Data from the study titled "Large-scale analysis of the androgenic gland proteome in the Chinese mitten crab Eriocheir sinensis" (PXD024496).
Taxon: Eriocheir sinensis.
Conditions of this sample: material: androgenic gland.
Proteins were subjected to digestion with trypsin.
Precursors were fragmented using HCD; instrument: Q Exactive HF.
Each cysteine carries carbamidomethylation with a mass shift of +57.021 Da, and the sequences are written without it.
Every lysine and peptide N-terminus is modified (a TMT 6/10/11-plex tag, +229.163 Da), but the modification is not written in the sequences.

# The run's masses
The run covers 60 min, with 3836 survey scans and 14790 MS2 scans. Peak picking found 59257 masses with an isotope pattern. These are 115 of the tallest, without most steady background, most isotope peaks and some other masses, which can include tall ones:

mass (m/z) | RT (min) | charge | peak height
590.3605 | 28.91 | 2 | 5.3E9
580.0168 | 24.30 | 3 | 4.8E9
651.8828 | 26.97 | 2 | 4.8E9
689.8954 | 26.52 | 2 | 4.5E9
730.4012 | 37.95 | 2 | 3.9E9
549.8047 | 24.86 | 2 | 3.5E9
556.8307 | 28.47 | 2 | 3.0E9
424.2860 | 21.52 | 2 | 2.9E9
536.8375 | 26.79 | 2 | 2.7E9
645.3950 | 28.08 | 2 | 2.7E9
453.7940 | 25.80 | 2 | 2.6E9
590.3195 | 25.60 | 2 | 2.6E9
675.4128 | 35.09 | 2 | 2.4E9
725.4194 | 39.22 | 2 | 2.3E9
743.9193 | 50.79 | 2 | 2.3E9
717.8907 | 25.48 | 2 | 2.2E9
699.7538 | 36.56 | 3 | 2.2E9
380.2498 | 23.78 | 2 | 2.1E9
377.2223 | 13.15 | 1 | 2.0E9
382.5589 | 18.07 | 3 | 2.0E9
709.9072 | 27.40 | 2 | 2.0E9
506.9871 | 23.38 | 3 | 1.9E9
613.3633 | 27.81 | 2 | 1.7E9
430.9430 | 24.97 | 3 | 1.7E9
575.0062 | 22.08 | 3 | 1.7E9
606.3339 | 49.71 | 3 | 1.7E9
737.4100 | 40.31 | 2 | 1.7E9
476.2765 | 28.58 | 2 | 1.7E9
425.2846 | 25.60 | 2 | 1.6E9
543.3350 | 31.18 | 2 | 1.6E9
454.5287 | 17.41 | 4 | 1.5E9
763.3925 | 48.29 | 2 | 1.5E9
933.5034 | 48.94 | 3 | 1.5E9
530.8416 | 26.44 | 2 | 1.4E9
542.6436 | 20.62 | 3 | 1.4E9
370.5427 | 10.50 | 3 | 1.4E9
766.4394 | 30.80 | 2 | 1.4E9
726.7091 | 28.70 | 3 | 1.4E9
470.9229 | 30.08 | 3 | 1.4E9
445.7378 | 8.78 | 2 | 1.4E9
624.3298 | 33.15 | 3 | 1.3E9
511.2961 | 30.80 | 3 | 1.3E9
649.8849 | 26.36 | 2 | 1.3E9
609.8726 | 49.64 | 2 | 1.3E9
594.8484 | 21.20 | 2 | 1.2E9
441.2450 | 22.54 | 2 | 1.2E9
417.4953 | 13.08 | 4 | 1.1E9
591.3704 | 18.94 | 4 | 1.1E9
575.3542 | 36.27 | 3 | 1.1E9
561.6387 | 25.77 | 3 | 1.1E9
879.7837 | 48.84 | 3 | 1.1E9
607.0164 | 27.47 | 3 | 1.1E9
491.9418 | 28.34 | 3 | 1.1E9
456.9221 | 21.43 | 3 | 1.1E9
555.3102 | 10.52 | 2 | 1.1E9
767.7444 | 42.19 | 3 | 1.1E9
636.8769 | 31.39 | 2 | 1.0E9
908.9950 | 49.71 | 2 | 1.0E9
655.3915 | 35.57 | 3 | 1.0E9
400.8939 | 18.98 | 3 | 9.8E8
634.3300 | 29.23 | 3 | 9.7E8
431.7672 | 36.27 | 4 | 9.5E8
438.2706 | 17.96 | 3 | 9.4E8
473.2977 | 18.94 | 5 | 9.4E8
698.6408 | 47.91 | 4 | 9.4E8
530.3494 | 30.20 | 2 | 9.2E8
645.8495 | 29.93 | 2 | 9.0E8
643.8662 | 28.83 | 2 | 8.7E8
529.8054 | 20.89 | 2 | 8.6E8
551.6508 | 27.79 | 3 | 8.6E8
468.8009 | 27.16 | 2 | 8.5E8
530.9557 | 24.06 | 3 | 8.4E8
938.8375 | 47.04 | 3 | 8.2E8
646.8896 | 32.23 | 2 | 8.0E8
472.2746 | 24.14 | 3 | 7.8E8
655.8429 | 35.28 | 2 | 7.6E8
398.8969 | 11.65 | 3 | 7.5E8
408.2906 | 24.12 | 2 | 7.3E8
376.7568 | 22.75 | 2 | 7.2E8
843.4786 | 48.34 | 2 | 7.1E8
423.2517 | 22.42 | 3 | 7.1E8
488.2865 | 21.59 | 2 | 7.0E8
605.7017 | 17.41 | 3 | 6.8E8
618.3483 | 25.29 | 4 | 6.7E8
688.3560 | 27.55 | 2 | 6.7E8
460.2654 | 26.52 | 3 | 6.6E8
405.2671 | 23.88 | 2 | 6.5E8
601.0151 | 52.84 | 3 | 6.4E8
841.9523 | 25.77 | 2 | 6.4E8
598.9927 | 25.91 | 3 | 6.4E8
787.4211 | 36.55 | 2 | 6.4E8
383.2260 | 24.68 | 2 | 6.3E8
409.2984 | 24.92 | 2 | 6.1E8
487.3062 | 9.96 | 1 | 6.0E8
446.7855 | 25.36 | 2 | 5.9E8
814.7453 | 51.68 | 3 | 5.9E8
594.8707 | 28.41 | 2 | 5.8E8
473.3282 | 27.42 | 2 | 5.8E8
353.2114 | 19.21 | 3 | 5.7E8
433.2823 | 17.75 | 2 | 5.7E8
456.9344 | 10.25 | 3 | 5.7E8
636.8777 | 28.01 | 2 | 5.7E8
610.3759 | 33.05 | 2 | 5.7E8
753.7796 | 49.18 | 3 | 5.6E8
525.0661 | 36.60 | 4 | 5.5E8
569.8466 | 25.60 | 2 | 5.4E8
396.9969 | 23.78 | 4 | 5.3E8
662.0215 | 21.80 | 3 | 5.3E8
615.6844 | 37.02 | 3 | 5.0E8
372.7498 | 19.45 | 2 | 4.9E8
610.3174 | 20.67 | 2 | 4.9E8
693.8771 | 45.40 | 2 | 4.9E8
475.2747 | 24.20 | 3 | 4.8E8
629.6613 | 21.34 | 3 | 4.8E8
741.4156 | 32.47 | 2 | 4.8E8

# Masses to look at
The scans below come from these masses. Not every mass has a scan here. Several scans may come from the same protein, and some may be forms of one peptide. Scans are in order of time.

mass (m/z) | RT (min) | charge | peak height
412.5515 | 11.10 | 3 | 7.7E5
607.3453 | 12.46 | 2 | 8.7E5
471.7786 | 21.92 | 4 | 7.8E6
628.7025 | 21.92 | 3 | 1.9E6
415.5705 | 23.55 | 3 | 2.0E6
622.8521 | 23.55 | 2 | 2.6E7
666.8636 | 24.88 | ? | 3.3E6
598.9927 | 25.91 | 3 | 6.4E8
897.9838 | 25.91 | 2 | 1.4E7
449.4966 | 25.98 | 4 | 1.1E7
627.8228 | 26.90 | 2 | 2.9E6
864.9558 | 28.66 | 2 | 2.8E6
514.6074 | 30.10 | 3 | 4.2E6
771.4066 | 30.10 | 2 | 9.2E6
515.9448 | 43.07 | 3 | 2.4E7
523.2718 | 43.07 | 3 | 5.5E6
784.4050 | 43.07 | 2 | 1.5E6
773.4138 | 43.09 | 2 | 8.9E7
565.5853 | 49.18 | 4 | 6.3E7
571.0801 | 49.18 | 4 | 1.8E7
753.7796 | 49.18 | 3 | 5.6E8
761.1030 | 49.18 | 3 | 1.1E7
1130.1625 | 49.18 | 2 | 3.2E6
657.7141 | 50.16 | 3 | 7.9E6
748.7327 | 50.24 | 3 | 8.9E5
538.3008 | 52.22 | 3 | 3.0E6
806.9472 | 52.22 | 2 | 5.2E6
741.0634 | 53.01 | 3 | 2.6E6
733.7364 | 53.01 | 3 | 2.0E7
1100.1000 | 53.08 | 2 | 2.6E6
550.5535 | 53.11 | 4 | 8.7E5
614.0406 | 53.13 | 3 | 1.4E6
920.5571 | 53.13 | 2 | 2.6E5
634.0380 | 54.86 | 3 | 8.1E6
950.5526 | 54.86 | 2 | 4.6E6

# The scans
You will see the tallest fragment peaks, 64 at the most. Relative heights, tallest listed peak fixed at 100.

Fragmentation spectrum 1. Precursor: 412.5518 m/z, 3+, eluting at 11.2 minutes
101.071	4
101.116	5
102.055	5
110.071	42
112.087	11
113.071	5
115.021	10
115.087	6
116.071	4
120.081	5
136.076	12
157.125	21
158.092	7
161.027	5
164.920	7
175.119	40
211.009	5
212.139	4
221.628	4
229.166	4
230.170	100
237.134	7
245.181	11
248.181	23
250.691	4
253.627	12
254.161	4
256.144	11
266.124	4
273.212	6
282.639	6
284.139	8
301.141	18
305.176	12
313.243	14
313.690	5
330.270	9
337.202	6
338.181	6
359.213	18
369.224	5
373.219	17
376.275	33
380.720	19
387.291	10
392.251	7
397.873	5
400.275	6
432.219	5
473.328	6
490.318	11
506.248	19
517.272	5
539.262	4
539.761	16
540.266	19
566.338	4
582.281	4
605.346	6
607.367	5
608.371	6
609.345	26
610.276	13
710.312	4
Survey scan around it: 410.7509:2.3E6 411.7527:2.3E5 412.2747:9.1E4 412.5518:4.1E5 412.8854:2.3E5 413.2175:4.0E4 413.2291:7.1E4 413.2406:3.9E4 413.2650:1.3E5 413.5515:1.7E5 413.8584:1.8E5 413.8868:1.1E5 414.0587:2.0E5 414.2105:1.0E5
Suggested sequence: no confident match

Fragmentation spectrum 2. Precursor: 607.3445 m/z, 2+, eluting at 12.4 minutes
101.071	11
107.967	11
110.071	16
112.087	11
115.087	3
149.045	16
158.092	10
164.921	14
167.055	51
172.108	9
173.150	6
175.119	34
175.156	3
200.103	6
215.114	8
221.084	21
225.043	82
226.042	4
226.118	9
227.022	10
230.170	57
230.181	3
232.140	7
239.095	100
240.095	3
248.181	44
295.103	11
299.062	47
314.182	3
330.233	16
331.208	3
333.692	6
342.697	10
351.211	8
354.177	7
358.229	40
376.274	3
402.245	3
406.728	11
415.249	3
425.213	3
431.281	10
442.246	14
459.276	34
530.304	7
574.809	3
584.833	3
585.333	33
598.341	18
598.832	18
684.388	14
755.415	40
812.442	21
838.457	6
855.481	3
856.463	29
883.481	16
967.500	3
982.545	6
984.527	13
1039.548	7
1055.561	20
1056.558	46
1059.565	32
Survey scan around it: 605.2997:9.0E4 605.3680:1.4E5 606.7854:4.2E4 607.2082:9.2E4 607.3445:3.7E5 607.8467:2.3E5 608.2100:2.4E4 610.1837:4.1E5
Suggested sequence: QTPQQAVGR (secure, 99%)
Source protein: Toll-interacting protein (A0A0N6X8J6, Eriocheir sinensis)
Marked peaks: 175.119 y1 +R | 232.140 y2 +G | 331.208 y3 +V | 402.245 y4 +A | 530.304 y5 +Q | 755.415 y7 +PQ | 856.463 y8 +T | 358.229 b1 +Q | 459.276 b2 +T | 684.388 b4 +PQ | 812.442 b5 +Q | 883.481 b6 +A | 982.545 b7 +V | 158.092 y1-NH3 | 215.114 y2-NH3 | 314.182 y3-NH3 | 838.457 y8-H2O | 442.246 b2-NH3 | 330.233 a1 | 431.281 a2 | 598.341 parent-H2O²⁺ | 598.832 parent-NH3²⁺ | 354.177 PQQ internal | 425.213 PQQA internal | 101.071 immonium Q | 112.087 immonium R-NH3 | 230.170 intact tag

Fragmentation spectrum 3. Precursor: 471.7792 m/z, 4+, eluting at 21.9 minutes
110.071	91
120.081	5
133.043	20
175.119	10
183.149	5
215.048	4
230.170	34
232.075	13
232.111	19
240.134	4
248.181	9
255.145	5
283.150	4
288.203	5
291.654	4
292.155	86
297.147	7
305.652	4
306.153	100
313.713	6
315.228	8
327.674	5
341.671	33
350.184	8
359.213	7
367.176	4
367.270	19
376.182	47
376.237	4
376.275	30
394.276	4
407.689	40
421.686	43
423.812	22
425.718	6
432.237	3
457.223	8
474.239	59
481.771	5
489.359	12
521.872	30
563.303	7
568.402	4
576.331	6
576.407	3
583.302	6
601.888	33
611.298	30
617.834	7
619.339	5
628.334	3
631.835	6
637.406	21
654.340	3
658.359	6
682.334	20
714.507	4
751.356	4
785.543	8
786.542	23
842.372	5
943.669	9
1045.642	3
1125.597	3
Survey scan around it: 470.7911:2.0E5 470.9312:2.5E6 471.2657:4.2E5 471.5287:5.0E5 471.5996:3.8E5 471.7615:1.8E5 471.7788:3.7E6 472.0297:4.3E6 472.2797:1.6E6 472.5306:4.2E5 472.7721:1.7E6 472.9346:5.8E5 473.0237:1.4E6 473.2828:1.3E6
Suggested sequence: EDHACVPLKK (secure, 99%)
Source protein: Elongation factor 2 (EF2, I0CF14, Eriocheir sinensis)
Marked peaks: 376.275 y1 +K | 367.270 y2²⁺ +K | 423.812 y3²⁺ +L | 943.669 y4 +P | 315.228 y4³⁺ | 521.872 y5²⁺ +V | 601.888 y6²⁺ +C | 637.406 y7²⁺ +A | 359.213 b1 +E | 474.239 b2 +D | 611.298 b3 +H | 306.153 b3²⁺ | 682.334 b4 +A | 341.671 b4²⁺ | 842.372 b5 +C | 421.686 b5²⁺ | 297.147 b3-H2O²⁺ | 583.302 a3 | 654.340 a4 | 232.075 AC internal | 568.402 PLK internal | 110.071 immonium H | 133.043 immonium C(cam) | 230.170 intact tag

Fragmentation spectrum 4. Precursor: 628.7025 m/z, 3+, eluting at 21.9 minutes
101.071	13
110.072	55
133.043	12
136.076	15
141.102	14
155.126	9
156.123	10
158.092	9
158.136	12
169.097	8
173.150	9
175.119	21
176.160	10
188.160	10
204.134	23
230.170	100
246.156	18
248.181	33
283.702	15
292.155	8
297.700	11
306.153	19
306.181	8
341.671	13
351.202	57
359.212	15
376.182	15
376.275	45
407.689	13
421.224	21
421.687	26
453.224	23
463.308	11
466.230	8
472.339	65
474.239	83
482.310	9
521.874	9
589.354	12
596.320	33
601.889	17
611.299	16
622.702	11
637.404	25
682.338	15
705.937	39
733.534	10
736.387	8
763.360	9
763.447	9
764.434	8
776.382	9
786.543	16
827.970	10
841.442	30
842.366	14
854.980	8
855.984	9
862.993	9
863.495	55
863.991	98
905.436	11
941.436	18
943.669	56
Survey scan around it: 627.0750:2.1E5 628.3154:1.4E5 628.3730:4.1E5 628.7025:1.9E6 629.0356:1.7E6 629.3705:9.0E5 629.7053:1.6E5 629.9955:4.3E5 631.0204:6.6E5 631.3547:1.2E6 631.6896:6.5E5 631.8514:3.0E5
The same neutral mass as scan 3, in a different charge state and at about the same time. Shared peaks include that scan's b4²⁺, b5, b5²⁺, y1, y4, y5²⁺, y6²⁺ and y7²⁺.
Suggested sequence: EDHACVPLKK (secure, 99%)
Source protein: Elongation factor 2 (EF2, I0CF14, Eriocheir sinensis)
Marked peaks: 376.275 y1 +K | 733.534 y2 +K | 943.669 y4 +PL | 472.339 y4²⁺ | 521.874 y5²⁺ +V | 601.889 y6²⁺ +C | 637.404 y7²⁺ +A | 705.937 y8²⁺ +H | 763.447 y9²⁺ +D | 359.212 b1 +E | 474.239 b2 +D | 611.299 b3 +H | 306.153 b3²⁺ | 682.338 b4 +A | 341.671 b4²⁺ | 842.366 b5 +C | 421.687 b5²⁺ | 941.436 b6 +V | 622.702 parent-H2O³⁺ | 110.072 immonium H | 133.043 immonium C(cam) | 230.170 intact tag

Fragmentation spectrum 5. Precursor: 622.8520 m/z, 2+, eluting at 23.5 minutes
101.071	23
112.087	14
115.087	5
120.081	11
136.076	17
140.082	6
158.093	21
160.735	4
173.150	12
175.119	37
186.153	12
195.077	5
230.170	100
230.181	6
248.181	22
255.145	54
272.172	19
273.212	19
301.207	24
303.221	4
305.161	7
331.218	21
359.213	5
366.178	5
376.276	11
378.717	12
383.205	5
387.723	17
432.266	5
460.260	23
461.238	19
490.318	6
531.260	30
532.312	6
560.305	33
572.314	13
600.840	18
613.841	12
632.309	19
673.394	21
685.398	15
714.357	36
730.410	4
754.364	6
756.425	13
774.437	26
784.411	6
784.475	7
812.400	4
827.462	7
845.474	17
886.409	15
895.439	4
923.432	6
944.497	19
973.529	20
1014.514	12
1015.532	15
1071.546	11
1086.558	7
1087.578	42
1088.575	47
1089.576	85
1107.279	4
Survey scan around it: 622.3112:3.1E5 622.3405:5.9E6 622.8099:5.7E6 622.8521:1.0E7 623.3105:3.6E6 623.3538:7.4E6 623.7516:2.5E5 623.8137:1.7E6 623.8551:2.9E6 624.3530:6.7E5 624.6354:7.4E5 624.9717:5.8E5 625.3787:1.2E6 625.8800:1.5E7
Suggested sequence: ACVLTAQPR (secure, 99%)
Source protein: Elongation factor 2 (EF2, I0CF14, Eriocheir sinensis)
Marked peaks: 175.119 y1 +R | 272.172 y2 +P | 572.314 y5 +TAQ | 685.398 y6 +L | 944.497 y8 +CV | 301.207 b1 +A | 461.238 b2 +C | 560.305 b3 +V | 673.394 b4 +L | 774.437 b5 +T | 845.474 b6 +A | 973.529 b7 +Q | 158.093 y1-NH3 | 255.145 y2-NH3 | 383.205 y3-NH3 | 756.425 b5-H2O | 827.462 b6-H2O | 273.212 a1 | 532.312 a3 | 613.841 parent-H2O²⁺ | 101.071 immonium Q | 112.087 immonium R-NH3 | 230.170 intact tag

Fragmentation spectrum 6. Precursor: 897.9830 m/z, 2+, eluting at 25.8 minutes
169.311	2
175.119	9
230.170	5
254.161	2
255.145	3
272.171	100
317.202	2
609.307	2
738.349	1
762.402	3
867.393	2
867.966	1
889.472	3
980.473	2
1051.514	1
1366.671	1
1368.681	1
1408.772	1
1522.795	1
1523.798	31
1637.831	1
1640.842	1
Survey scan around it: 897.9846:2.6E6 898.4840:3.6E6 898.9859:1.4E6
Suggested sequence: SYEEELAKDPR (secure, 99%)
Source protein: Maltose/maltodextrin-binding periplasmic protein (malE, P0AEX9, Escherichia coli)
Marked peaks: 175.119 y1 +R | 272.171 y2 +P | 317.202 b1 +S | 609.307 b3 +YE | 738.349 b4 +E | 867.393 b5 +E | 980.473 b6 +L | 1051.514 b7 +A | 1408.772 b8 +K | 1523.798 b9 +D | 762.402 b9²⁺ | 254.161 y2-H2O | 255.145 y2-NH3 | 889.472 parent-NH3²⁺ | 230.170 intact tag

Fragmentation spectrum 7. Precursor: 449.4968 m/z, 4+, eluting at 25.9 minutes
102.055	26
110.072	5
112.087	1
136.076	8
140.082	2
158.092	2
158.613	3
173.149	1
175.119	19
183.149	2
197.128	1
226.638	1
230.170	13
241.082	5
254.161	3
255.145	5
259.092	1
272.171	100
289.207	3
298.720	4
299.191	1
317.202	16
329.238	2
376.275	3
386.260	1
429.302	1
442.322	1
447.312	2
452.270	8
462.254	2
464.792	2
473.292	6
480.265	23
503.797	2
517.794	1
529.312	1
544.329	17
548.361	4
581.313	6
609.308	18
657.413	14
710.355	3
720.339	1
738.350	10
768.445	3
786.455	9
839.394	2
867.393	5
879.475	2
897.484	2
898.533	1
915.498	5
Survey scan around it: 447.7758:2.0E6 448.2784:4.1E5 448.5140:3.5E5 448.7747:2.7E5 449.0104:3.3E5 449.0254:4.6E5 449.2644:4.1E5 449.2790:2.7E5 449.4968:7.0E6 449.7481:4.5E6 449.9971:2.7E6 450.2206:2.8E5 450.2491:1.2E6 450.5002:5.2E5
Same neutral mass as scan 6, at another charge and at about the same time. The peaks in common include scan 6's b1, b3, b4, b5, y1 and y2.
Suggested sequence: SYEEELAKDPR (secure, 99%)
Source protein: Maltose/maltodextrin-binding periplasmic protein (malE, P0AEX9, Escherichia coli)
Marked peaks: 175.119 y1 +R | 272.171 y2 +P | 464.792 y6²⁺ | 529.312 y7²⁺ +E | 317.202 b1 +S | 480.265 b2 +Y | 609.308 b3 +E | 738.350 b4 +E | 867.393 b5 +E | 158.092 y1-NH3 | 254.161 y2-H2O | 255.145 y2-NH3 | 462.254 b2-H2O | 720.339 b4-H2O | 289.207 a1 | 452.270 a2 | 581.313 a3 | 710.355 a4 | 839.394 a5 | 241.082 EE-H2O internal | 259.092 EE internal | 429.302 AK internal | 473.292 KD internal | 544.329 AKD internal | 657.413 LAKD internal | 102.055 immonium E | 112.087 immonium R-NH3 | 136.076 immonium Y | 230.170 intact tag

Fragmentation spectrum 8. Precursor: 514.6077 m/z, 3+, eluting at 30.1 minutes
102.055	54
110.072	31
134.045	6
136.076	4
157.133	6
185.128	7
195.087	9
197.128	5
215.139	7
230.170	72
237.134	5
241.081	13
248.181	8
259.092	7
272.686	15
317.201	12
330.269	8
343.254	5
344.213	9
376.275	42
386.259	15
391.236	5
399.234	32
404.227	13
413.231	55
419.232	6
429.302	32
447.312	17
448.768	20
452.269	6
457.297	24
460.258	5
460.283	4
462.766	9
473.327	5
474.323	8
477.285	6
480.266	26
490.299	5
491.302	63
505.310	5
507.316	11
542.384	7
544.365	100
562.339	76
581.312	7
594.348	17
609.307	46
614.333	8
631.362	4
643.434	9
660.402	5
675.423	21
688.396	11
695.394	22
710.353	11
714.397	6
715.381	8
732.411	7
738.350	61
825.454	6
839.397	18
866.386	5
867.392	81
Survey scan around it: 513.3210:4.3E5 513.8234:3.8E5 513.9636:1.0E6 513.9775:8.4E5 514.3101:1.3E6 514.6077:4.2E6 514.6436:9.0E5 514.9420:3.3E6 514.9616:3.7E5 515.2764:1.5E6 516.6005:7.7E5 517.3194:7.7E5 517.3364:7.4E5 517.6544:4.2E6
Relative to scan 6, this peptide measures about 253.15 Da lighter. Shared peaks include scan 6's b1, b3, b4 and b5.
Suggested sequence: SYEEELAKD (secure, 99%)
Source protein: Maltose/maltodextrin-binding periplasmic protein (malE, P0AEX9, Escherichia coli)
Marked peaks: 134.045 y1 +D | 491.302 y2 +K | 562.339 y3 +A | 675.423 y4 +L | 317.201 b1 +S | 480.266 b2 +Y | 609.307 b3 +E | 738.350 b4 +E | 867.392 b5 +E | 452.269 a2 | 581.312 a3 | 710.353 a4 | 839.397 a5 | 542.384 LAK internal | 102.055 immonium E | 136.076 immonium Y | 230.170 intact tag

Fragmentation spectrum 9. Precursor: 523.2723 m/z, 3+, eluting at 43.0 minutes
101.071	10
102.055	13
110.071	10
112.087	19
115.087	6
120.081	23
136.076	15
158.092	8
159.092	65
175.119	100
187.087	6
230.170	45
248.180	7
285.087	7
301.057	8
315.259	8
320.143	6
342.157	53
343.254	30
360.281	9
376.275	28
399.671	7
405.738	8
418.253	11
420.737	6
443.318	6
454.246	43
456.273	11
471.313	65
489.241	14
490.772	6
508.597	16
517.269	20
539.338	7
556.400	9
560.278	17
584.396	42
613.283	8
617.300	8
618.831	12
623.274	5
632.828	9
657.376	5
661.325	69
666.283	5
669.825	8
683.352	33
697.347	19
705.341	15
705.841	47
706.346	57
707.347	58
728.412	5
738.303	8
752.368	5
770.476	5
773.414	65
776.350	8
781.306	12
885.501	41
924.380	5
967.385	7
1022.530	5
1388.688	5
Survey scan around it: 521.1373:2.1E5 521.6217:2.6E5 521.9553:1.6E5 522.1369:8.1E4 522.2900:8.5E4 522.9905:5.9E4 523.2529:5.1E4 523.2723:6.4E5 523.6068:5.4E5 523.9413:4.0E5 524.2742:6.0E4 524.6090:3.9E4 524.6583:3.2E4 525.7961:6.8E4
Suggested sequence: LQIWDTAGQER + a sodium ion in place of a proton (+21.982 Da) (site open) (probable, 90%)
Source protein: Rab-1 (L7RUN6, Eriocheir sinensis)
Marked peaks: 175.119 y1 +R | 489.241 y4 +GQE | 560.278 y5 +A | 661.325 y6 +T | 399.671 y7²⁺ +D(na) | 613.283 y10²⁺ +QIW | 343.254 b1 +L | 471.313 b2 +Q | 584.396 b3 +I | 770.476 b4 +W | 158.092 y1-NH3 | 781.306 y7-NH3 | 967.385 y8-NH3 | 315.259 a1 | 443.318 a2 | 556.400 a3 | 517.269 parent-H2O³⁺ | 101.071 immonium Q | 102.055 immonium E | 112.087 immonium R-NH3 | 159.092 immonium W | 230.170 intact tag

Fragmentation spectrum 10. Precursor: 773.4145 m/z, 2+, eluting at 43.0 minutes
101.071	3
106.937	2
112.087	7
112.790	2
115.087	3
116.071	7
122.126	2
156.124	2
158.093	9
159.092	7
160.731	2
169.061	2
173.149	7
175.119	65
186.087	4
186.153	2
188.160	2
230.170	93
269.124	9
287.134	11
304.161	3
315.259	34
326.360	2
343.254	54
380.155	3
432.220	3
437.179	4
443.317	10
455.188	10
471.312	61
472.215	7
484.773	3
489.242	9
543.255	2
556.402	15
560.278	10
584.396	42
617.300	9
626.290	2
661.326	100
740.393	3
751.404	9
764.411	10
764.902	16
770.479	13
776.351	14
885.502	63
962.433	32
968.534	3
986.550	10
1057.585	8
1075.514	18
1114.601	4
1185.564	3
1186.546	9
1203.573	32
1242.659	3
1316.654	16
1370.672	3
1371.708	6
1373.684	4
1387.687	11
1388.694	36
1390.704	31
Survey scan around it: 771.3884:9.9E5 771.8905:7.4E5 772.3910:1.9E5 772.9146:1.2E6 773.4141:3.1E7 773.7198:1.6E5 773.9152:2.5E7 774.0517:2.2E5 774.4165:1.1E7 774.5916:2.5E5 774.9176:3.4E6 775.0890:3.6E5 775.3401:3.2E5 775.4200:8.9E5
Relative to scan 9, the neutral mass is about 21.98 Da lighter. Recurring here: that scan's b1, b2, b3, b4, y1, y4, y5 and y6.
Suggested sequence: LQIWDTAGQER (secure, 99%)
Source protein: Rab-1 (L7RUN6, Eriocheir sinensis)
Marked peaks: 175.119 y1 +R | 304.161 y2 +E | 432.220 y3 +Q | 489.242 y4 +G | 560.278 y5 +A | 661.326 y6 +T | 776.351 y7 +D | 962.433 y8 +W | 1075.514 y9 +I | 1203.573 y10 +Q | 343.254 b1 +L | 471.312 b2 +Q | 584.396 b3 +I | 770.479 b4 +W | 885.502 b5 +D | 986.550 b6 +T | 1057.585 b7 +A | 1114.601 b8 +G | 1242.659 b9 +Q | 1371.708 b10 +E | 158.093 y1-NH3 | 287.134 y2-NH3 | 472.215 y4-NH3 | 543.255 y5-NH3 | 1185.564 y10-H2O | 1186.546 y10-NH3 | 968.534 b6-H2O | 315.259 a1 | 443.317 a2 | 556.402 a3 | 764.411 parent-H2O²⁺ | 764.902 parent-NH3²⁺ | 186.087 GQ internal | 101.071 immonium Q | 112.087 immonium R-NH3 | 159.092 immonium W | 230.170 intact tag

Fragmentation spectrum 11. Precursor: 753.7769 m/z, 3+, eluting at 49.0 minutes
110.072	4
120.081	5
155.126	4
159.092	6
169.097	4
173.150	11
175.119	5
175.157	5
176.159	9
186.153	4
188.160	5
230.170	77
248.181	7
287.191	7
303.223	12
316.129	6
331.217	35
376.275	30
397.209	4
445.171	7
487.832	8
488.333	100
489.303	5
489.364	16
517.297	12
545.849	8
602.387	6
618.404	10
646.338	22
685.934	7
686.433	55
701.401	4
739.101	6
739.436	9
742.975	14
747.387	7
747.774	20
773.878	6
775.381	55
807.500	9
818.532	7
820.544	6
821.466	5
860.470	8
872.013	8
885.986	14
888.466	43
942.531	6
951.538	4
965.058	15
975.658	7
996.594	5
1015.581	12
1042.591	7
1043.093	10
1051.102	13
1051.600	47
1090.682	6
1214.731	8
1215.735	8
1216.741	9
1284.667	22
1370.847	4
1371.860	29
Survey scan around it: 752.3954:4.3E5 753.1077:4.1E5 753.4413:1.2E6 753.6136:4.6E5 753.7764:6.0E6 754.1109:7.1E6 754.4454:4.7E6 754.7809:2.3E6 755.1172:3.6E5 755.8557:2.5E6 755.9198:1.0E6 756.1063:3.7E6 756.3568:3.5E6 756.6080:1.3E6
Suggested sequence: TWEEIPALDKELK (secure, 99%)
Source protein: Maltose/maltodextrin-binding periplasmic protein (malE, P0AEX9, Escherichia coli)
Marked peaks: 376.275 y1 +K | 489.364 y2 +L | 618.404 y3 +E | 975.658 y4 +K | 488.333 y4²⁺ | 1090.682 y5 +D | 545.849 y5²⁺ | 602.387 y6²⁺ +L | 1371.860 y8 +PA | 686.433 y8²⁺ | 742.975 y9²⁺ +I | 807.500 y10²⁺ +E | 872.013 y11²⁺ +E | 965.058 y12²⁺ +W | 331.217 b1 +T | 517.297 b2 +W | 646.338 b3 +E | 775.381 b4 +E | 888.466 b5 +I | 1284.667 b9 | 821.466 b10²⁺ +K | 885.986 b11²⁺ +E | 942.531 b12²⁺ +L | 303.223 a1 | 489.303 a2 | 747.387 a4 | 860.470 a5 | 747.774 parent-H2O³⁺ | 169.097 PA internal | 316.129 WE internal | 397.209 PALD internal | 445.171 WEE internal | 159.092 immonium W | 230.170 intact tag

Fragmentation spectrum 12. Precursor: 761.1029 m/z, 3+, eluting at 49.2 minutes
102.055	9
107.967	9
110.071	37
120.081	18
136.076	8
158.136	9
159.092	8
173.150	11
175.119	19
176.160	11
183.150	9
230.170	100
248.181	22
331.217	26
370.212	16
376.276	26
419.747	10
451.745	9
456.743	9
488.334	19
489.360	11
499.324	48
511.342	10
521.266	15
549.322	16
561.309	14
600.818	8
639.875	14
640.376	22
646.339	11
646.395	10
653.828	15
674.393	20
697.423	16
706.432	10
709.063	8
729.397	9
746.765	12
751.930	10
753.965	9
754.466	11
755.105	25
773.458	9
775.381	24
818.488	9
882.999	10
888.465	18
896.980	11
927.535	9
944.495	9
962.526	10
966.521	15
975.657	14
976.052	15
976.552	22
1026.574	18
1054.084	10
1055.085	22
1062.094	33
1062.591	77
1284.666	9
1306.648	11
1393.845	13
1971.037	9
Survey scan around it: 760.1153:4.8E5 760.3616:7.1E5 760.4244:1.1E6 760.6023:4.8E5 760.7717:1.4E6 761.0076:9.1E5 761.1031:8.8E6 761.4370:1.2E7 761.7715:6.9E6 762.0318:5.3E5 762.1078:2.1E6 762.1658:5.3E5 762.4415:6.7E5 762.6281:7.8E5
Against scan 11, this peptide measures about 21.98 Da heavier. The peaks in common include that scan's b1, b3, b4, b5, y1, y2, y4 and y4²⁺. Shifted by that mass, divided by the ion's charge: scan 11's b9 to 1306.648, b11²⁺ to 896.980, y8 to 1393.845, y8²⁺ to 697.423, y9²⁺ to 753.965.
Suggested sequence: TWEEIPALDKELK with a sodium ion in place of a proton (+21.982 Da) (unlocalised) (probable, 90%)
Source protein: Maltose/maltodextrin-binding periplasmic protein (malE, P0AEX9, Escherichia coli)
Marked peaks: 376.276 y1 +K | 489.360 y2 +L | 975.657 y4 +KE | 488.334 y4²⁺ | 1393.845 y8 | 697.423 y8²⁺ | 753.965 y9²⁺ +I | 818.488 y10²⁺ +E | 976.052 y12²⁺ +WE | 331.217 b1 +T | 646.339 b3 +WE | 775.381 b4 +E | 888.465 b5 +I | 1306.648 b9 | 896.980 b11²⁺ +KE | 755.105 parent-H2O³⁺ | 102.055 immonium E | 159.092 immonium W | 230.170 intact tag | 754.466 y9²⁺ 13C | 976.552 y12²⁺ 13C

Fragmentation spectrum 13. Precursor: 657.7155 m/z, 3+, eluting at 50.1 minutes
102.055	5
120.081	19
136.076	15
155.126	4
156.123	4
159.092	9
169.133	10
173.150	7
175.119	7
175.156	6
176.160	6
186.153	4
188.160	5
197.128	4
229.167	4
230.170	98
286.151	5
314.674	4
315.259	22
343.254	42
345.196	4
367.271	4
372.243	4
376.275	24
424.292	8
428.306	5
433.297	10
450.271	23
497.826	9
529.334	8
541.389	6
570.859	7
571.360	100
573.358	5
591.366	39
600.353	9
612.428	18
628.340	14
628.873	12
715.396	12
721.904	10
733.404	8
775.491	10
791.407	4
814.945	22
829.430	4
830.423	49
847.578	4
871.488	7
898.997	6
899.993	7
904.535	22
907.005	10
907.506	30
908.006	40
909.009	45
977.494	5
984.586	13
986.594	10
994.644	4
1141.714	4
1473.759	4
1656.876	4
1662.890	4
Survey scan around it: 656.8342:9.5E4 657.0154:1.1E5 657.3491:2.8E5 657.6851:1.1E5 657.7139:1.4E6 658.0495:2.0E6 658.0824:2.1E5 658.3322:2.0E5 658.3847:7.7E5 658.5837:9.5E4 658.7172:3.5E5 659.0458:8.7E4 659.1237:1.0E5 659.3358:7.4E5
Suggested sequence: LWGEN(deam)FFNKK (secure, 99%)
Source protein: Elongation factor 2 (EF2, I0CF14, Eriocheir sinensis)
Marked peaks: 376.275 y1 +K | 367.271 y2²⁺ +K | 847.578 y3 +N | 424.292 y3²⁺ | 994.644 y4 +F | 497.826 y4²⁺ | 1141.714 y5 +F | 571.360 y5²⁺ | 628.873 y6²⁺ +N(deam) | 721.904 y8²⁺ +GE | 814.945 y9²⁺ +W | 343.254 b1 +L | 529.334 b2 +W | 715.396 b4 +GE | 830.423 b5 +N(deam) | 977.494 b6 +F | 315.259 a1 | 102.055 immonium E | 120.081 immonium F | 159.092 immonium W | 230.170 intact tag

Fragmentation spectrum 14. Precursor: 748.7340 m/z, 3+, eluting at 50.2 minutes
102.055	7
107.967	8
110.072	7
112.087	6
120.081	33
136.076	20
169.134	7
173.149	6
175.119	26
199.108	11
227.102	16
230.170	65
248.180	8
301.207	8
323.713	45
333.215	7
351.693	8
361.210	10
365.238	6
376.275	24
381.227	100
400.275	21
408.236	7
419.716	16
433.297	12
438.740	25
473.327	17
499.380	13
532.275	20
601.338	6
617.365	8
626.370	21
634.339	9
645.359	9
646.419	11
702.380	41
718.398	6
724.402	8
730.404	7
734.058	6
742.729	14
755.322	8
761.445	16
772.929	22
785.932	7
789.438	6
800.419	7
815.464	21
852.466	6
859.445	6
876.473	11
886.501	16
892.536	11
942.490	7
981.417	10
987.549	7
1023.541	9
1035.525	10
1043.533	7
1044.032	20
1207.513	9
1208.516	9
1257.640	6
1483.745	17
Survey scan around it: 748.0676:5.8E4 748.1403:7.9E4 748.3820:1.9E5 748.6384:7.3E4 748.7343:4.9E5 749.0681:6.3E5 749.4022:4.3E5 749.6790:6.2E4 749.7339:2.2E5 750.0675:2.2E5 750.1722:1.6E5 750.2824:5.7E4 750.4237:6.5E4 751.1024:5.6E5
Suggested sequence: MGNLGLATSFFN(deam)DKNR (secure, 99%)
Source protein: RNA helicase (A0A2H4DJZ2, Eriocheir sinensis)
Marked peaks: 175.119 y1 +R | 646.419 y3 +KN | 323.713 y3²⁺ | 761.445 y4 +D | 381.227 y4²⁺ | 876.473 y5 +N(deam) | 438.740 y5²⁺ | 1023.541 y6 +F | 1257.640 y8 +SF | 800.419 y12²⁺ | 942.490 y15²⁺ +GNL | 361.210 b1 +M | 532.275 b3 +GN | 645.359 b4 +L | 702.380 b5 +G | 815.464 b6 +L | 886.501 b7 +A | 987.549 b8 +T | 1483.745 b12 | 859.445 y5-NH3 | 333.215 a1 | 617.365 a4 | 742.729 parent-H2O³⁺ | 112.087 immonium R-NH3 | 120.081 immonium F | 230.170 intact tag

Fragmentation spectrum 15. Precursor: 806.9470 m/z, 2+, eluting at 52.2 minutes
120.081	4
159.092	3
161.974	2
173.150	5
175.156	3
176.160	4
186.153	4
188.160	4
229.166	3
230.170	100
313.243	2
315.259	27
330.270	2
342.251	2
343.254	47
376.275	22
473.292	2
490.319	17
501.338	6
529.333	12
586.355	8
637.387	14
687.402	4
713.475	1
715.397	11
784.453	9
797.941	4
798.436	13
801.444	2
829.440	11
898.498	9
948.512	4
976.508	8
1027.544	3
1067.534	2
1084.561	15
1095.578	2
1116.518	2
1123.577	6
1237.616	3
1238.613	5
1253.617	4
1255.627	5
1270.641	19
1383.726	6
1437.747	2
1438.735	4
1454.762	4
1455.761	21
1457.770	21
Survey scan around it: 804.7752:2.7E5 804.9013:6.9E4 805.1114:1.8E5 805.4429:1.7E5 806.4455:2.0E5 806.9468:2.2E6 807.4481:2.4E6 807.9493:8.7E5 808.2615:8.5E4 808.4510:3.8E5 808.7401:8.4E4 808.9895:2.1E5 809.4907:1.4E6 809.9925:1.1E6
Against scan 13, this peptide measures about 358.25 Da lighter. Shared peaks include that scan's b1, b2, b4 and y1.
Suggested sequence: LWGENFFNK (secure, 99%)
Source protein: Elongation factor 2 (EF2, I0CF14, Eriocheir sinensis)
Marked peaks: 376.275 y1 +K | 490.319 y2 +N | 637.387 y3 +F | 784.453 y4 +F | 898.498 y5 +N | 1027.544 y6 +E | 1084.561 y7 +G | 1270.641 y8 +W | 343.254 b1 +L | 529.333 b2 +W | 586.355 b3 +G | 715.397 b4 +E | 829.440 b5 +N | 976.508 b6 +F | 1123.577 b7 +F | 1237.616 b8 +N | 473.292 y2-NH3 | 1067.534 y7-NH3 | 1253.617 y8-NH3 | 315.259 a1 | 501.338 a2 | 687.402 a4 | 801.444 a5 | 948.512 a6 | 1095.578 a7 | 797.941 parent-H2O²⁺ | 798.436 parent-NH3²⁺ | 120.081 immonium F | 159.092 immonium W | 230.170 intact tag

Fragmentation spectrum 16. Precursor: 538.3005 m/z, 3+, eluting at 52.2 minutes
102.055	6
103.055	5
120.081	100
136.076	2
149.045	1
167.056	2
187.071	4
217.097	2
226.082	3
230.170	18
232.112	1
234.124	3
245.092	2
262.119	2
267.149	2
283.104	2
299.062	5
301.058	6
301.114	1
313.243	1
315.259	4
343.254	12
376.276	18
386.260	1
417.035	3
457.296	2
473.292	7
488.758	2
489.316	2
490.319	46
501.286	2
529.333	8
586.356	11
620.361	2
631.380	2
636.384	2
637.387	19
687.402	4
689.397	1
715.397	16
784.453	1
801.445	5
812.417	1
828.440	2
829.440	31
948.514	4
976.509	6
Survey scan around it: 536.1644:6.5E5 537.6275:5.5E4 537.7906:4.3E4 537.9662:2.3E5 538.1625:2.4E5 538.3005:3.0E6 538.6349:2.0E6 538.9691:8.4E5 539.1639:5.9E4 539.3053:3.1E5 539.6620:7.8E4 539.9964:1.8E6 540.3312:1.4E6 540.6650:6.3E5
Same neutral mass as scan 15, at another charge and at about the same time. The peaks in common include that scan's b3, b4, b5, b6, y1, y2, y3 and y4.
Suggested sequence: LWGENFFNK (secure, 99%)
Source protein: Elongation factor 2 (EF2, I0CF14, Eriocheir sinensis)
Marked peaks: 376.276 y1 +K | 490.319 y2 +N | 637.387 y3 +F | 784.453 y4 +F | 343.254 b1 +L | 529.333 b2 +W | 586.356 b3 +G | 715.397 b4 +E | 829.440 b5 +N | 976.509 b6 +F | 473.292 y2-NH3 | 620.361 y3-NH3 | 812.417 b5-NH3 | 315.259 a1 | 687.402 a4 | 801.445 a5 | 948.514 a6 | 187.071 GE internal | 234.124 NF-CO internal | 262.119 NF internal | 283.104 GEN-H2O internal | 301.114 GEN internal | 102.055 immonium E | 120.081 immonium F | 230.170 intact tag

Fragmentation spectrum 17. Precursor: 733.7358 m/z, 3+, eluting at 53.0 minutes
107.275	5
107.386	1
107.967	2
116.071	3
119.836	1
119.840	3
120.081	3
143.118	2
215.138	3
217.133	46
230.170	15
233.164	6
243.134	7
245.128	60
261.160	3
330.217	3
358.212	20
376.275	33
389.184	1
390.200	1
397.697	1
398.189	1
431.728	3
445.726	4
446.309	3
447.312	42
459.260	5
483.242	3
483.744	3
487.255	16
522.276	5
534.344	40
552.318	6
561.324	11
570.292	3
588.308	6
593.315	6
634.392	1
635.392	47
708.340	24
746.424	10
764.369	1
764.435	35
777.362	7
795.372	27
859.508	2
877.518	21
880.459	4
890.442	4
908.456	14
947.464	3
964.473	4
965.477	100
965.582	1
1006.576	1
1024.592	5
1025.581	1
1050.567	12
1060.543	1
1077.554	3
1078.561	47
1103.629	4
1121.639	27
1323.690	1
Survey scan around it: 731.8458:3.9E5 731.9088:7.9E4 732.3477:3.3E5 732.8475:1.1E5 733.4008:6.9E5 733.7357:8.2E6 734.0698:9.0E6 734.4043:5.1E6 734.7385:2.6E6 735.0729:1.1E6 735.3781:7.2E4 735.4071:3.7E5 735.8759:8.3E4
Suggested sequence: EYADSLGIPFLETSAK (secure, 99%)
Source protein: Rab-1 (L7RUN6, Eriocheir sinensis)
Marked peaks: 376.275 y1 +K | 447.312 y2 +A | 534.344 y3 +S | 635.392 y4 +T | 764.435 y5 +E | 877.518 y6 +L | 1024.592 y7 +F | 1121.639 y8 +P | 561.324 y8²⁺ | 522.276 b2 +EY | 593.315 b3 +A | 708.340 b4 +D | 795.372 b5 +S | 908.456 b6 +L | 965.477 b7 +G | 1078.561 b8 +I | 859.508 y6-H2O | 1006.576 y7-H2O | 1103.629 y8-H2O | 552.318 y8-H2O²⁺ | 777.362 b5-H2O | 890.442 b6-H2O | 947.464 b7-H2O | 1060.543 b8-H2O | 880.459 a6 | 1050.567 a8 | 215.138 LE-CO internal | 217.133 PF-CO internal | 233.164 FL-CO internal | 243.134 LE internal | 245.128 PF internal | 261.160 FL internal | 358.212 IPF internal | 390.200 FLE internal | 487.255 PFLE internal | 120.081 immonium F | 230.170 intact tag

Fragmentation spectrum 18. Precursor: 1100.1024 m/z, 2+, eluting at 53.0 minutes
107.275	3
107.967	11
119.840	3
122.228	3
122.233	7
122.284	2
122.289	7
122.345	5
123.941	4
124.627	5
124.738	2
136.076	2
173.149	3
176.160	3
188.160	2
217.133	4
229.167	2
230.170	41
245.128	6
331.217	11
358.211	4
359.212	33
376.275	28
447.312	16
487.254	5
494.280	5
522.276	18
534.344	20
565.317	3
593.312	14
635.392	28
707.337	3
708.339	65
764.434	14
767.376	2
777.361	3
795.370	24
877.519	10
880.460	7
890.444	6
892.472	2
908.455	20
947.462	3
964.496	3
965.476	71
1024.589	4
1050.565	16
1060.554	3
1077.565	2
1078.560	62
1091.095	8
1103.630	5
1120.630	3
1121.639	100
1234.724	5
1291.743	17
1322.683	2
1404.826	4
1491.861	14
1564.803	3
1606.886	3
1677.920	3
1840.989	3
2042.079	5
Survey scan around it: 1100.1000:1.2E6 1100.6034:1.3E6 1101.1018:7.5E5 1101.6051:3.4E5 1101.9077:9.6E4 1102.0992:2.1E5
Same neutral mass as scan 17, at another charge and at about the same time. Shared peaks include scan 17's y1, y2, y3, y4, y5, y6, y7 and y8.
Suggested sequence: EYADSLGIPFLETSAK (secure, 99%)
Source protein: Rab-1 (L7RUN6, Eriocheir sinensis)
Marked peaks: 376.275 y1 +K | 447.312 y2 +A | 534.344 y3 +S | 635.392 y4 +T | 764.434 y5 +E | 877.519 y6 +L | 1024.589 y7 +F | 1121.639 y8 +P | 1234.724 y9 +I | 1291.743 y10 +G | 1404.826 y11 +L | 1491.861 y12 +S | 1606.886 y13 +D | 1677.920 y14 +A | 1840.989 y15 +Y | 359.212 b1 +E | 522.276 b2 +Y | 593.312 b3 +A | 708.339 b4 +D | 795.370 b5 +S | 908.455 b6 +L | 965.476 b7 +G | 1078.560 b8 +I | 1322.683 b10 +PF | 1564.803 b12 +LE | 1103.630 y8-H2O | 777.361 b5-H2O | 890.444 b6-H2O | 947.462 b7-H2O | 1060.554 b8-H2O | 331.217 a1 | 494.280 a2 | 565.317 a3 | 767.376 a5 | 880.460 a6 | 1050.565 a8 | 1091.095 parent-H2O²⁺ | 217.133 PF-CO internal | 245.128 PF internal | 358.211 IPF internal | 487.254 PFLE internal | 136.076 immonium Y | 230.170 intact tag

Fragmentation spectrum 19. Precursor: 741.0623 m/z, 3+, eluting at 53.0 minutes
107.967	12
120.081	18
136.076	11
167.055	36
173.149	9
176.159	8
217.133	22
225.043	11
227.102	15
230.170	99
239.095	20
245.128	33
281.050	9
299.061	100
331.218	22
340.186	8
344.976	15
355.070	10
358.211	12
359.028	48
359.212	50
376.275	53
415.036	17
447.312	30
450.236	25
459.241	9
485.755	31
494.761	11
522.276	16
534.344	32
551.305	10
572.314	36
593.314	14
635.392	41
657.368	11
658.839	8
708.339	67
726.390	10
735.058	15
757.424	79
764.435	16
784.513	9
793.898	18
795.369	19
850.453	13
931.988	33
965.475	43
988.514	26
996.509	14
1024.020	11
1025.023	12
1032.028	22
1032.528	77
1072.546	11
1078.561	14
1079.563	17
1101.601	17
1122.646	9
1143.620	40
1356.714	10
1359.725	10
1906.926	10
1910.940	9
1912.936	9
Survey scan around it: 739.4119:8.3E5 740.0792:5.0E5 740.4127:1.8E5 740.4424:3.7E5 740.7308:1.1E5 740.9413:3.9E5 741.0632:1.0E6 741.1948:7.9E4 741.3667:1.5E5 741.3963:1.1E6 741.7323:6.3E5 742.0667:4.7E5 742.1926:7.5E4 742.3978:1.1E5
Against scan 18, the neutral mass is about 21.97 Da heavier. The peaks in common include scan 18's b4, b5, b7, b8, y1, y2, y3 and y4. Shifted by that mass: that scan's y8 to 1143.620.
Suggested sequence: EYADSLGIPFLETSAK and a sodium ion in place of a proton (+21.982 Da), position not fixed by the fragments (probable, 90%)
Source protein: Rab-1 (L7RUN6, Eriocheir sinensis)
Marked peaks: 376.275 y1 +K | 447.312 y2 +A | 534.344 y3 +S | 635.392 y4 +T | 1143.620 y8 | 572.314 y8²⁺ | 657.368 y10²⁺ +GI | 757.424 y12²⁺ +SL | 850.453 y14²⁺ +AD | 931.988 y15²⁺ +Y | 359.212 b1 +E | 522.276 b2 +Y | 593.314 b3 +A | 708.339 b4 +D | 795.369 b5 +S | 965.475 b7 +LG | 1078.561 b8 +I | 331.218 a1 | 735.058 parent-H2O³⁺ | 217.133 PF-CO internal | 245.128 PF internal | 358.211 IPF internal | 120.081 immonium F | 136.076 immonium Y | 230.170 intact tag | 1079.563 b8 13C

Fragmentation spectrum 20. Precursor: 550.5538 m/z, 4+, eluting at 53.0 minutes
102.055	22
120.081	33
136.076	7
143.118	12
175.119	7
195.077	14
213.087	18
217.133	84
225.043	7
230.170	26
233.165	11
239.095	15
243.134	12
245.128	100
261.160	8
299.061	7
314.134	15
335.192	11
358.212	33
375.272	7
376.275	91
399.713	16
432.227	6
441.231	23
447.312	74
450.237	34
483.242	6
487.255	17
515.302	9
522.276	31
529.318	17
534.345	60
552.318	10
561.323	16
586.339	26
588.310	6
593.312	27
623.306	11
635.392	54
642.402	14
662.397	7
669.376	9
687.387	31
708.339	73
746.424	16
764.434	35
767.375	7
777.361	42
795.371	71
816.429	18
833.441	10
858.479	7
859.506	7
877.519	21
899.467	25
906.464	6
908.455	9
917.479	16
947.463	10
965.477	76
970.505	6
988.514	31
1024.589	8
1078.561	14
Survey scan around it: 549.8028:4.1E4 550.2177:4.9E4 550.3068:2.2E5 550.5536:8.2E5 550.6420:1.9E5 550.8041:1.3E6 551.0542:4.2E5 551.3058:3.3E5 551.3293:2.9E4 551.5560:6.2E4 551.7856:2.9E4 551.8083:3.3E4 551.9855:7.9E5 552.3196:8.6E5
Same neutral mass as scan 17, at another charge and at about the same time. Recurring here: that scan's y1, y2, y3, y4, y5, y6, y7 and y8²⁺.
Suggested sequence: EYADSLGIPFLETSAK (secure, 99%)
Source protein: Rab-1 (L7RUN6, Eriocheir sinensis)
Marked peaks: 376.275 y1 +K | 447.312 y2 +A | 534.345 y3 +S | 635.392 y4 +T | 764.434 y5 +E | 877.519 y6 +L | 1024.589 y7 +F | 561.323 y8²⁺ +P | 522.276 b2 +EY | 593.312 b3 +A | 708.339 b4 +D | 795.371 b5 +S | 908.455 b6 +L | 965.477 b7 +G | 1078.561 b8 +I | 859.506 y6-H2O | 552.318 y8-H2O²⁺ | 777.361 b5-H2O | 947.463 b7-H2O | 767.375 a5 | 217.133 PF-CO internal | 233.165 FL-CO internal | 243.134 LE internal | 245.128 PF internal | 261.160 FL internal | 358.212 IPF internal | 487.255 PFLE internal | 102.055 immonium E | 120.081 immonium F | 136.076 immonium Y | 230.170 intact tag

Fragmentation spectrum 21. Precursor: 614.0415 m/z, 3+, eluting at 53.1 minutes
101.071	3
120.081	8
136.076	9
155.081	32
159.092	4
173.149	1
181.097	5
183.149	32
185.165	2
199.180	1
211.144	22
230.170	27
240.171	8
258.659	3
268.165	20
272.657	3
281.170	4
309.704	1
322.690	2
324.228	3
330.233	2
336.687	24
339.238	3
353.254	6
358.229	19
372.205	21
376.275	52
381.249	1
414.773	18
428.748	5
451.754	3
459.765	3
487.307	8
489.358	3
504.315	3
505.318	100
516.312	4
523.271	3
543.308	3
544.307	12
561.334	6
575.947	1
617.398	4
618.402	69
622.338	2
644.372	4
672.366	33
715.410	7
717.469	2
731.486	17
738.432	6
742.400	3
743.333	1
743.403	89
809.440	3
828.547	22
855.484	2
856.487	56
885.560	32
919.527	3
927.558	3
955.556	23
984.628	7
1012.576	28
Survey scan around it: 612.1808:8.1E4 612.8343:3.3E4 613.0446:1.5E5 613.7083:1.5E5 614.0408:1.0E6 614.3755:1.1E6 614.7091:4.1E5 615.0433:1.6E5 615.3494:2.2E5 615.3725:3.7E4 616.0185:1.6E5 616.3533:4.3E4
Suggested sequence: QWQALVGPLIEK (secure, 99%)
Source protein: Anti-lipopolysaccharide factor 3 (ALF-3, H6TCF4, Eriocheir sinensis)
Marked peaks: 376.275 y1 +K | 505.318 y2 +E | 618.402 y3 +I | 309.704 y3²⁺ | 731.486 y4 +L | 414.773 y5²⁺ +P | 885.560 y6 +G | 984.628 y7 +V | 358.229 b1 +Q | 544.307 b2 +W | 672.366 b3 +Q | 743.403 b4 +A | 856.487 b5 +L | 955.556 b6 +V | 1012.576 b7 +G | 487.307 y2-H2O | 330.233 a1 | 516.312 a2 | 644.372 a3 | 715.410 a4 | 927.558 a6 | 155.081 GP internal | 183.149 PL-CO internal | 211.144 PL internal | 268.165 GPL internal | 324.228 PLI internal | 381.249 GPLI internal | 101.071 immonium Q | 159.092 immonium W | 230.170 intact tag

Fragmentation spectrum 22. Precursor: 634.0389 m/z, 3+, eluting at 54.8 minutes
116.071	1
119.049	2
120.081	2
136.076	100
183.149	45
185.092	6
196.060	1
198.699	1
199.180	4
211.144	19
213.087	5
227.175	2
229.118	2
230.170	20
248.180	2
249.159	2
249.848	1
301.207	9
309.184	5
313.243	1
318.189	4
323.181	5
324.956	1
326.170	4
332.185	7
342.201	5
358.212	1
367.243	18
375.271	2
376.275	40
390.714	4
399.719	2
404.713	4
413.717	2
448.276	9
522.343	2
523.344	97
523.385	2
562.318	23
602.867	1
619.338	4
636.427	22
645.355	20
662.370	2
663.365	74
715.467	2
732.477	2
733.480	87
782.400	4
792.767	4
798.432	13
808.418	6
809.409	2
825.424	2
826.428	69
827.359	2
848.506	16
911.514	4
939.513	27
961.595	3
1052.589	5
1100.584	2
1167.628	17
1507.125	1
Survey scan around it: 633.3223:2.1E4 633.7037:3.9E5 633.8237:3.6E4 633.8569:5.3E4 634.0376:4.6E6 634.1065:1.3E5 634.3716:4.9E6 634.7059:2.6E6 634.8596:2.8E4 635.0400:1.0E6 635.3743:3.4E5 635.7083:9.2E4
Suggested sequence: AFNTYILDPIFK (secure, 99%)
Source protein: Elongation factor 2 (EF2, I0CF14, Eriocheir sinensis)
Marked peaks: 376.275 y1 +K | 523.344 y2 +F | 636.427 y3 +I | 733.480 y4 +P | 367.243 y4²⁺ | 848.506 y5 +D | 961.595 y6 +L | 301.207 b1 +A | 448.276 b2 +F | 562.318 b3 +N | 663.365 b4 +T | 826.428 b5 +Y | 939.513 b6 +I | 1052.589 b7 +L | 1167.628 b8 +D | 715.467 y4-H2O | 645.355 b4-H2O | 808.418 b5-H2O | 809.409 b5-NH3 | 798.432 a5 | 911.514 a6 | 183.149 PI-CO internal | 185.092 DP-CO internal | 199.180 IL-CO internal | 211.144 PI internal | 213.087 DP internal | 227.175 IL internal | 229.118 LD internal | 326.170 LDP internal | 342.201 ILD internal | 358.212 PIF internal | 120.081 immonium F | 136.076 immonium Y | 230.170 intact tag

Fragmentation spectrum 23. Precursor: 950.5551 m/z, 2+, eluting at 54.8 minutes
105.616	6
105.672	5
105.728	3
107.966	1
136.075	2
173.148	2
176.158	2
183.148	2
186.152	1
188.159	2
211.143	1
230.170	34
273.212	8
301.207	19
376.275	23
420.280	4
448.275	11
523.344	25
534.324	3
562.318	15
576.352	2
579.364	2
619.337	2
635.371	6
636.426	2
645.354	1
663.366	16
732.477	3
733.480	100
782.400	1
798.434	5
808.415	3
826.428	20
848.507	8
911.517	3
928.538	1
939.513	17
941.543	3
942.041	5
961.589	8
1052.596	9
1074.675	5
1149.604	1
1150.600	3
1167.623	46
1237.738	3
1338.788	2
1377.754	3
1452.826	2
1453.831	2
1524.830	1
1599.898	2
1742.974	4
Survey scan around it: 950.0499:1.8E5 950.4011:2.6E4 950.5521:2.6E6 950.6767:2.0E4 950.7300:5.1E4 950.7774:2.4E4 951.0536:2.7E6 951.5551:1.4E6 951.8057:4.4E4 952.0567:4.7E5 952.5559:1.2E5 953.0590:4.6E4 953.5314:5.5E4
The same neutral mass as scan 22, in a different charge state and at about the same time. Recurring here: scan 22's b7, b8, y1, y2, y3, y4, y5 and y6.
Suggested sequence: AFNTYILDPIFK (secure, 99%)
Source protein: Elongation factor 2 (EF2, I0CF14, Eriocheir sinensis)
Marked peaks: 376.275 y1 +K | 523.344 y2 +F | 636.426 y3 +I | 733.480 y4 +P | 848.507 y5 +D | 961.589 y6 +L | 1074.675 y7 +I | 1237.738 y8 +Y | 1338.788 y9 +T | 1452.826 y10 +N | 1599.898 y11 +F | 301.207 b1 +A | 448.275 b2 +F | 562.318 b3 +N | 663.366 b4 +T | 826.428 b5 +Y | 939.513 b6 +I | 1052.596 b7 +L | 1167.623 b8 +D | 1377.754 b10 +PI | 1524.830 b11 +F | 645.354 b4-H2O | 808.415 b5-H2O | 1149.604 b8-H2O | 1150.600 b8-NH3 | 273.212 a1 | 420.280 a2 | 534.324 a3 | 635.371 a4 | 798.434 a5 | 911.517 a6 | 941.543 parent-H2O²⁺ | 942.041 parent-NH3²⁺ | 183.148 PI-CO internal | 211.143 PI internal | 136.075 immonium Y | 230.170 intact tag | 1453.831 y10 13C

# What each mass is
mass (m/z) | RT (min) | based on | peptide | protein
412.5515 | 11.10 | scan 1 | not assigned | -
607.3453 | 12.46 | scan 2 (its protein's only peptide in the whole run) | QTPQQAVGR | Toll-interacting protein (A0A0N6X8J6) (rests on one peptide)
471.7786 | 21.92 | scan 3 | EDHACVPLKK | EF2
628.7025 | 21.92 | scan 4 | EDHACVPLKK | EF2
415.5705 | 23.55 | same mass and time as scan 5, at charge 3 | ACVLTAQPR | EF2
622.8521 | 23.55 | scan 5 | ACVLTAQPR | EF2
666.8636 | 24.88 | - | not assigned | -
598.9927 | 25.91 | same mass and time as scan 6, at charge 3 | SYEEELAKDPR | malE
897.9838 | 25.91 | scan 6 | SYEEELAKDPR | malE
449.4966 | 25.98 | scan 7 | SYEEELAKDPR | malE
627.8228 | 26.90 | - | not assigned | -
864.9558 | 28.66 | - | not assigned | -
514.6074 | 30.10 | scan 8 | SYEEELAKD | malE
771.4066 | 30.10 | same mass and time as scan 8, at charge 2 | SYEEELAKD | malE
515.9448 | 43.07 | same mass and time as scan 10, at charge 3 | LQIWDTAGQER | Rab-1 (L7RUN6)
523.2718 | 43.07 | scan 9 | LQIWDTAGQER with a sodium ion in place of a proton (+21.982 Da); the site is not settled | Rab-1 (L7RUN6)
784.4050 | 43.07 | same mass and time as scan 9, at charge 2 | LQIWDTAGQER and a sodium ion in place of a proton (+21.982 Da), position not fixed by the fragments | Rab-1 (L7RUN6)
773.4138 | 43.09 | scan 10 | LQIWDTAGQER | Rab-1 (L7RUN6)
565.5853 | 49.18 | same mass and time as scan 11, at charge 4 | TWEEIPALDKELK | malE
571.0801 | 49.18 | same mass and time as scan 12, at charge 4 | TWEEIPALDKELK with a sodium ion in place of a proton (+21.982 Da); the site is not settled | malE
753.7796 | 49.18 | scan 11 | TWEEIPALDKELK | malE
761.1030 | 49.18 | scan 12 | TWEEIPALDKELK with a sodium ion in place of a proton (+21.982 Da); the site is not settled | malE
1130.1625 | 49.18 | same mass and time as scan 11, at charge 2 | TWEEIPALDKELK | malE
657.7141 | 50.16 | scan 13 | LWGEN(deam)FFNKK | EF2
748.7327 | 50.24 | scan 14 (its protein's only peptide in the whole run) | MGNLGLATSFFN(deam)DKNR | RNA helicase (A0A2H4DJZ2) (rests on one peptide)
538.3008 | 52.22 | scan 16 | LWGENFFNK | EF2
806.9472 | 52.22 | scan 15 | LWGENFFNK | EF2
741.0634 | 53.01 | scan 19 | EYADSLGIPFLETSAK with a sodium ion in place of a proton (+21.982 Da) (unlocalised) | Rab-1 (L7RUN6)
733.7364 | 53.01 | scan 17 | EYADSLGIPFLETSAK | Rab-1 (L7RUN6)
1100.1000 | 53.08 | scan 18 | EYADSLGIPFLETSAK | Rab-1 (L7RUN6)
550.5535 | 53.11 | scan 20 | EYADSLGIPFLETSAK | Rab-1 (L7RUN6)
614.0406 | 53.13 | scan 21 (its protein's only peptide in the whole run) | QWQALVGPLIEK | ALF-3 (rests on one peptide)
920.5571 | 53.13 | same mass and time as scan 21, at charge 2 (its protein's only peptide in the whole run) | QWQALVGPLIEK | ALF-3 (rests on one peptide)
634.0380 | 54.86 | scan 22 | AFNTYILDPIFK | EF2
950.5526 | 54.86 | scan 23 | AFNTYILDPIFK | EF2

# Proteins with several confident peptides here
- Scans 3, 4, 5, 13, 15, 16, 22 and 23: 5 peptides of Elongation factor 2 (EF2, I0CF14, Eriocheir sinensis). These scans cover residues 250-259, 274-285, 549-558 and 717-725 of its 846 residues.
- Scans 6, 7, 8, 11 and 12: 3 peptides of Maltose/maltodextrin-binding periplasmic protein (malE, P0AEX9, Escherichia coli). These scans cover residues 154-166 and 332-342 of its 396 residues.
- Scans 9, 10, 17, 18, 19 and 20: 2 peptides of Rab-1 (L7RUN6, Eriocheir sinensis). These scans cover residues 62-72 and 141-156 of its 204 residues.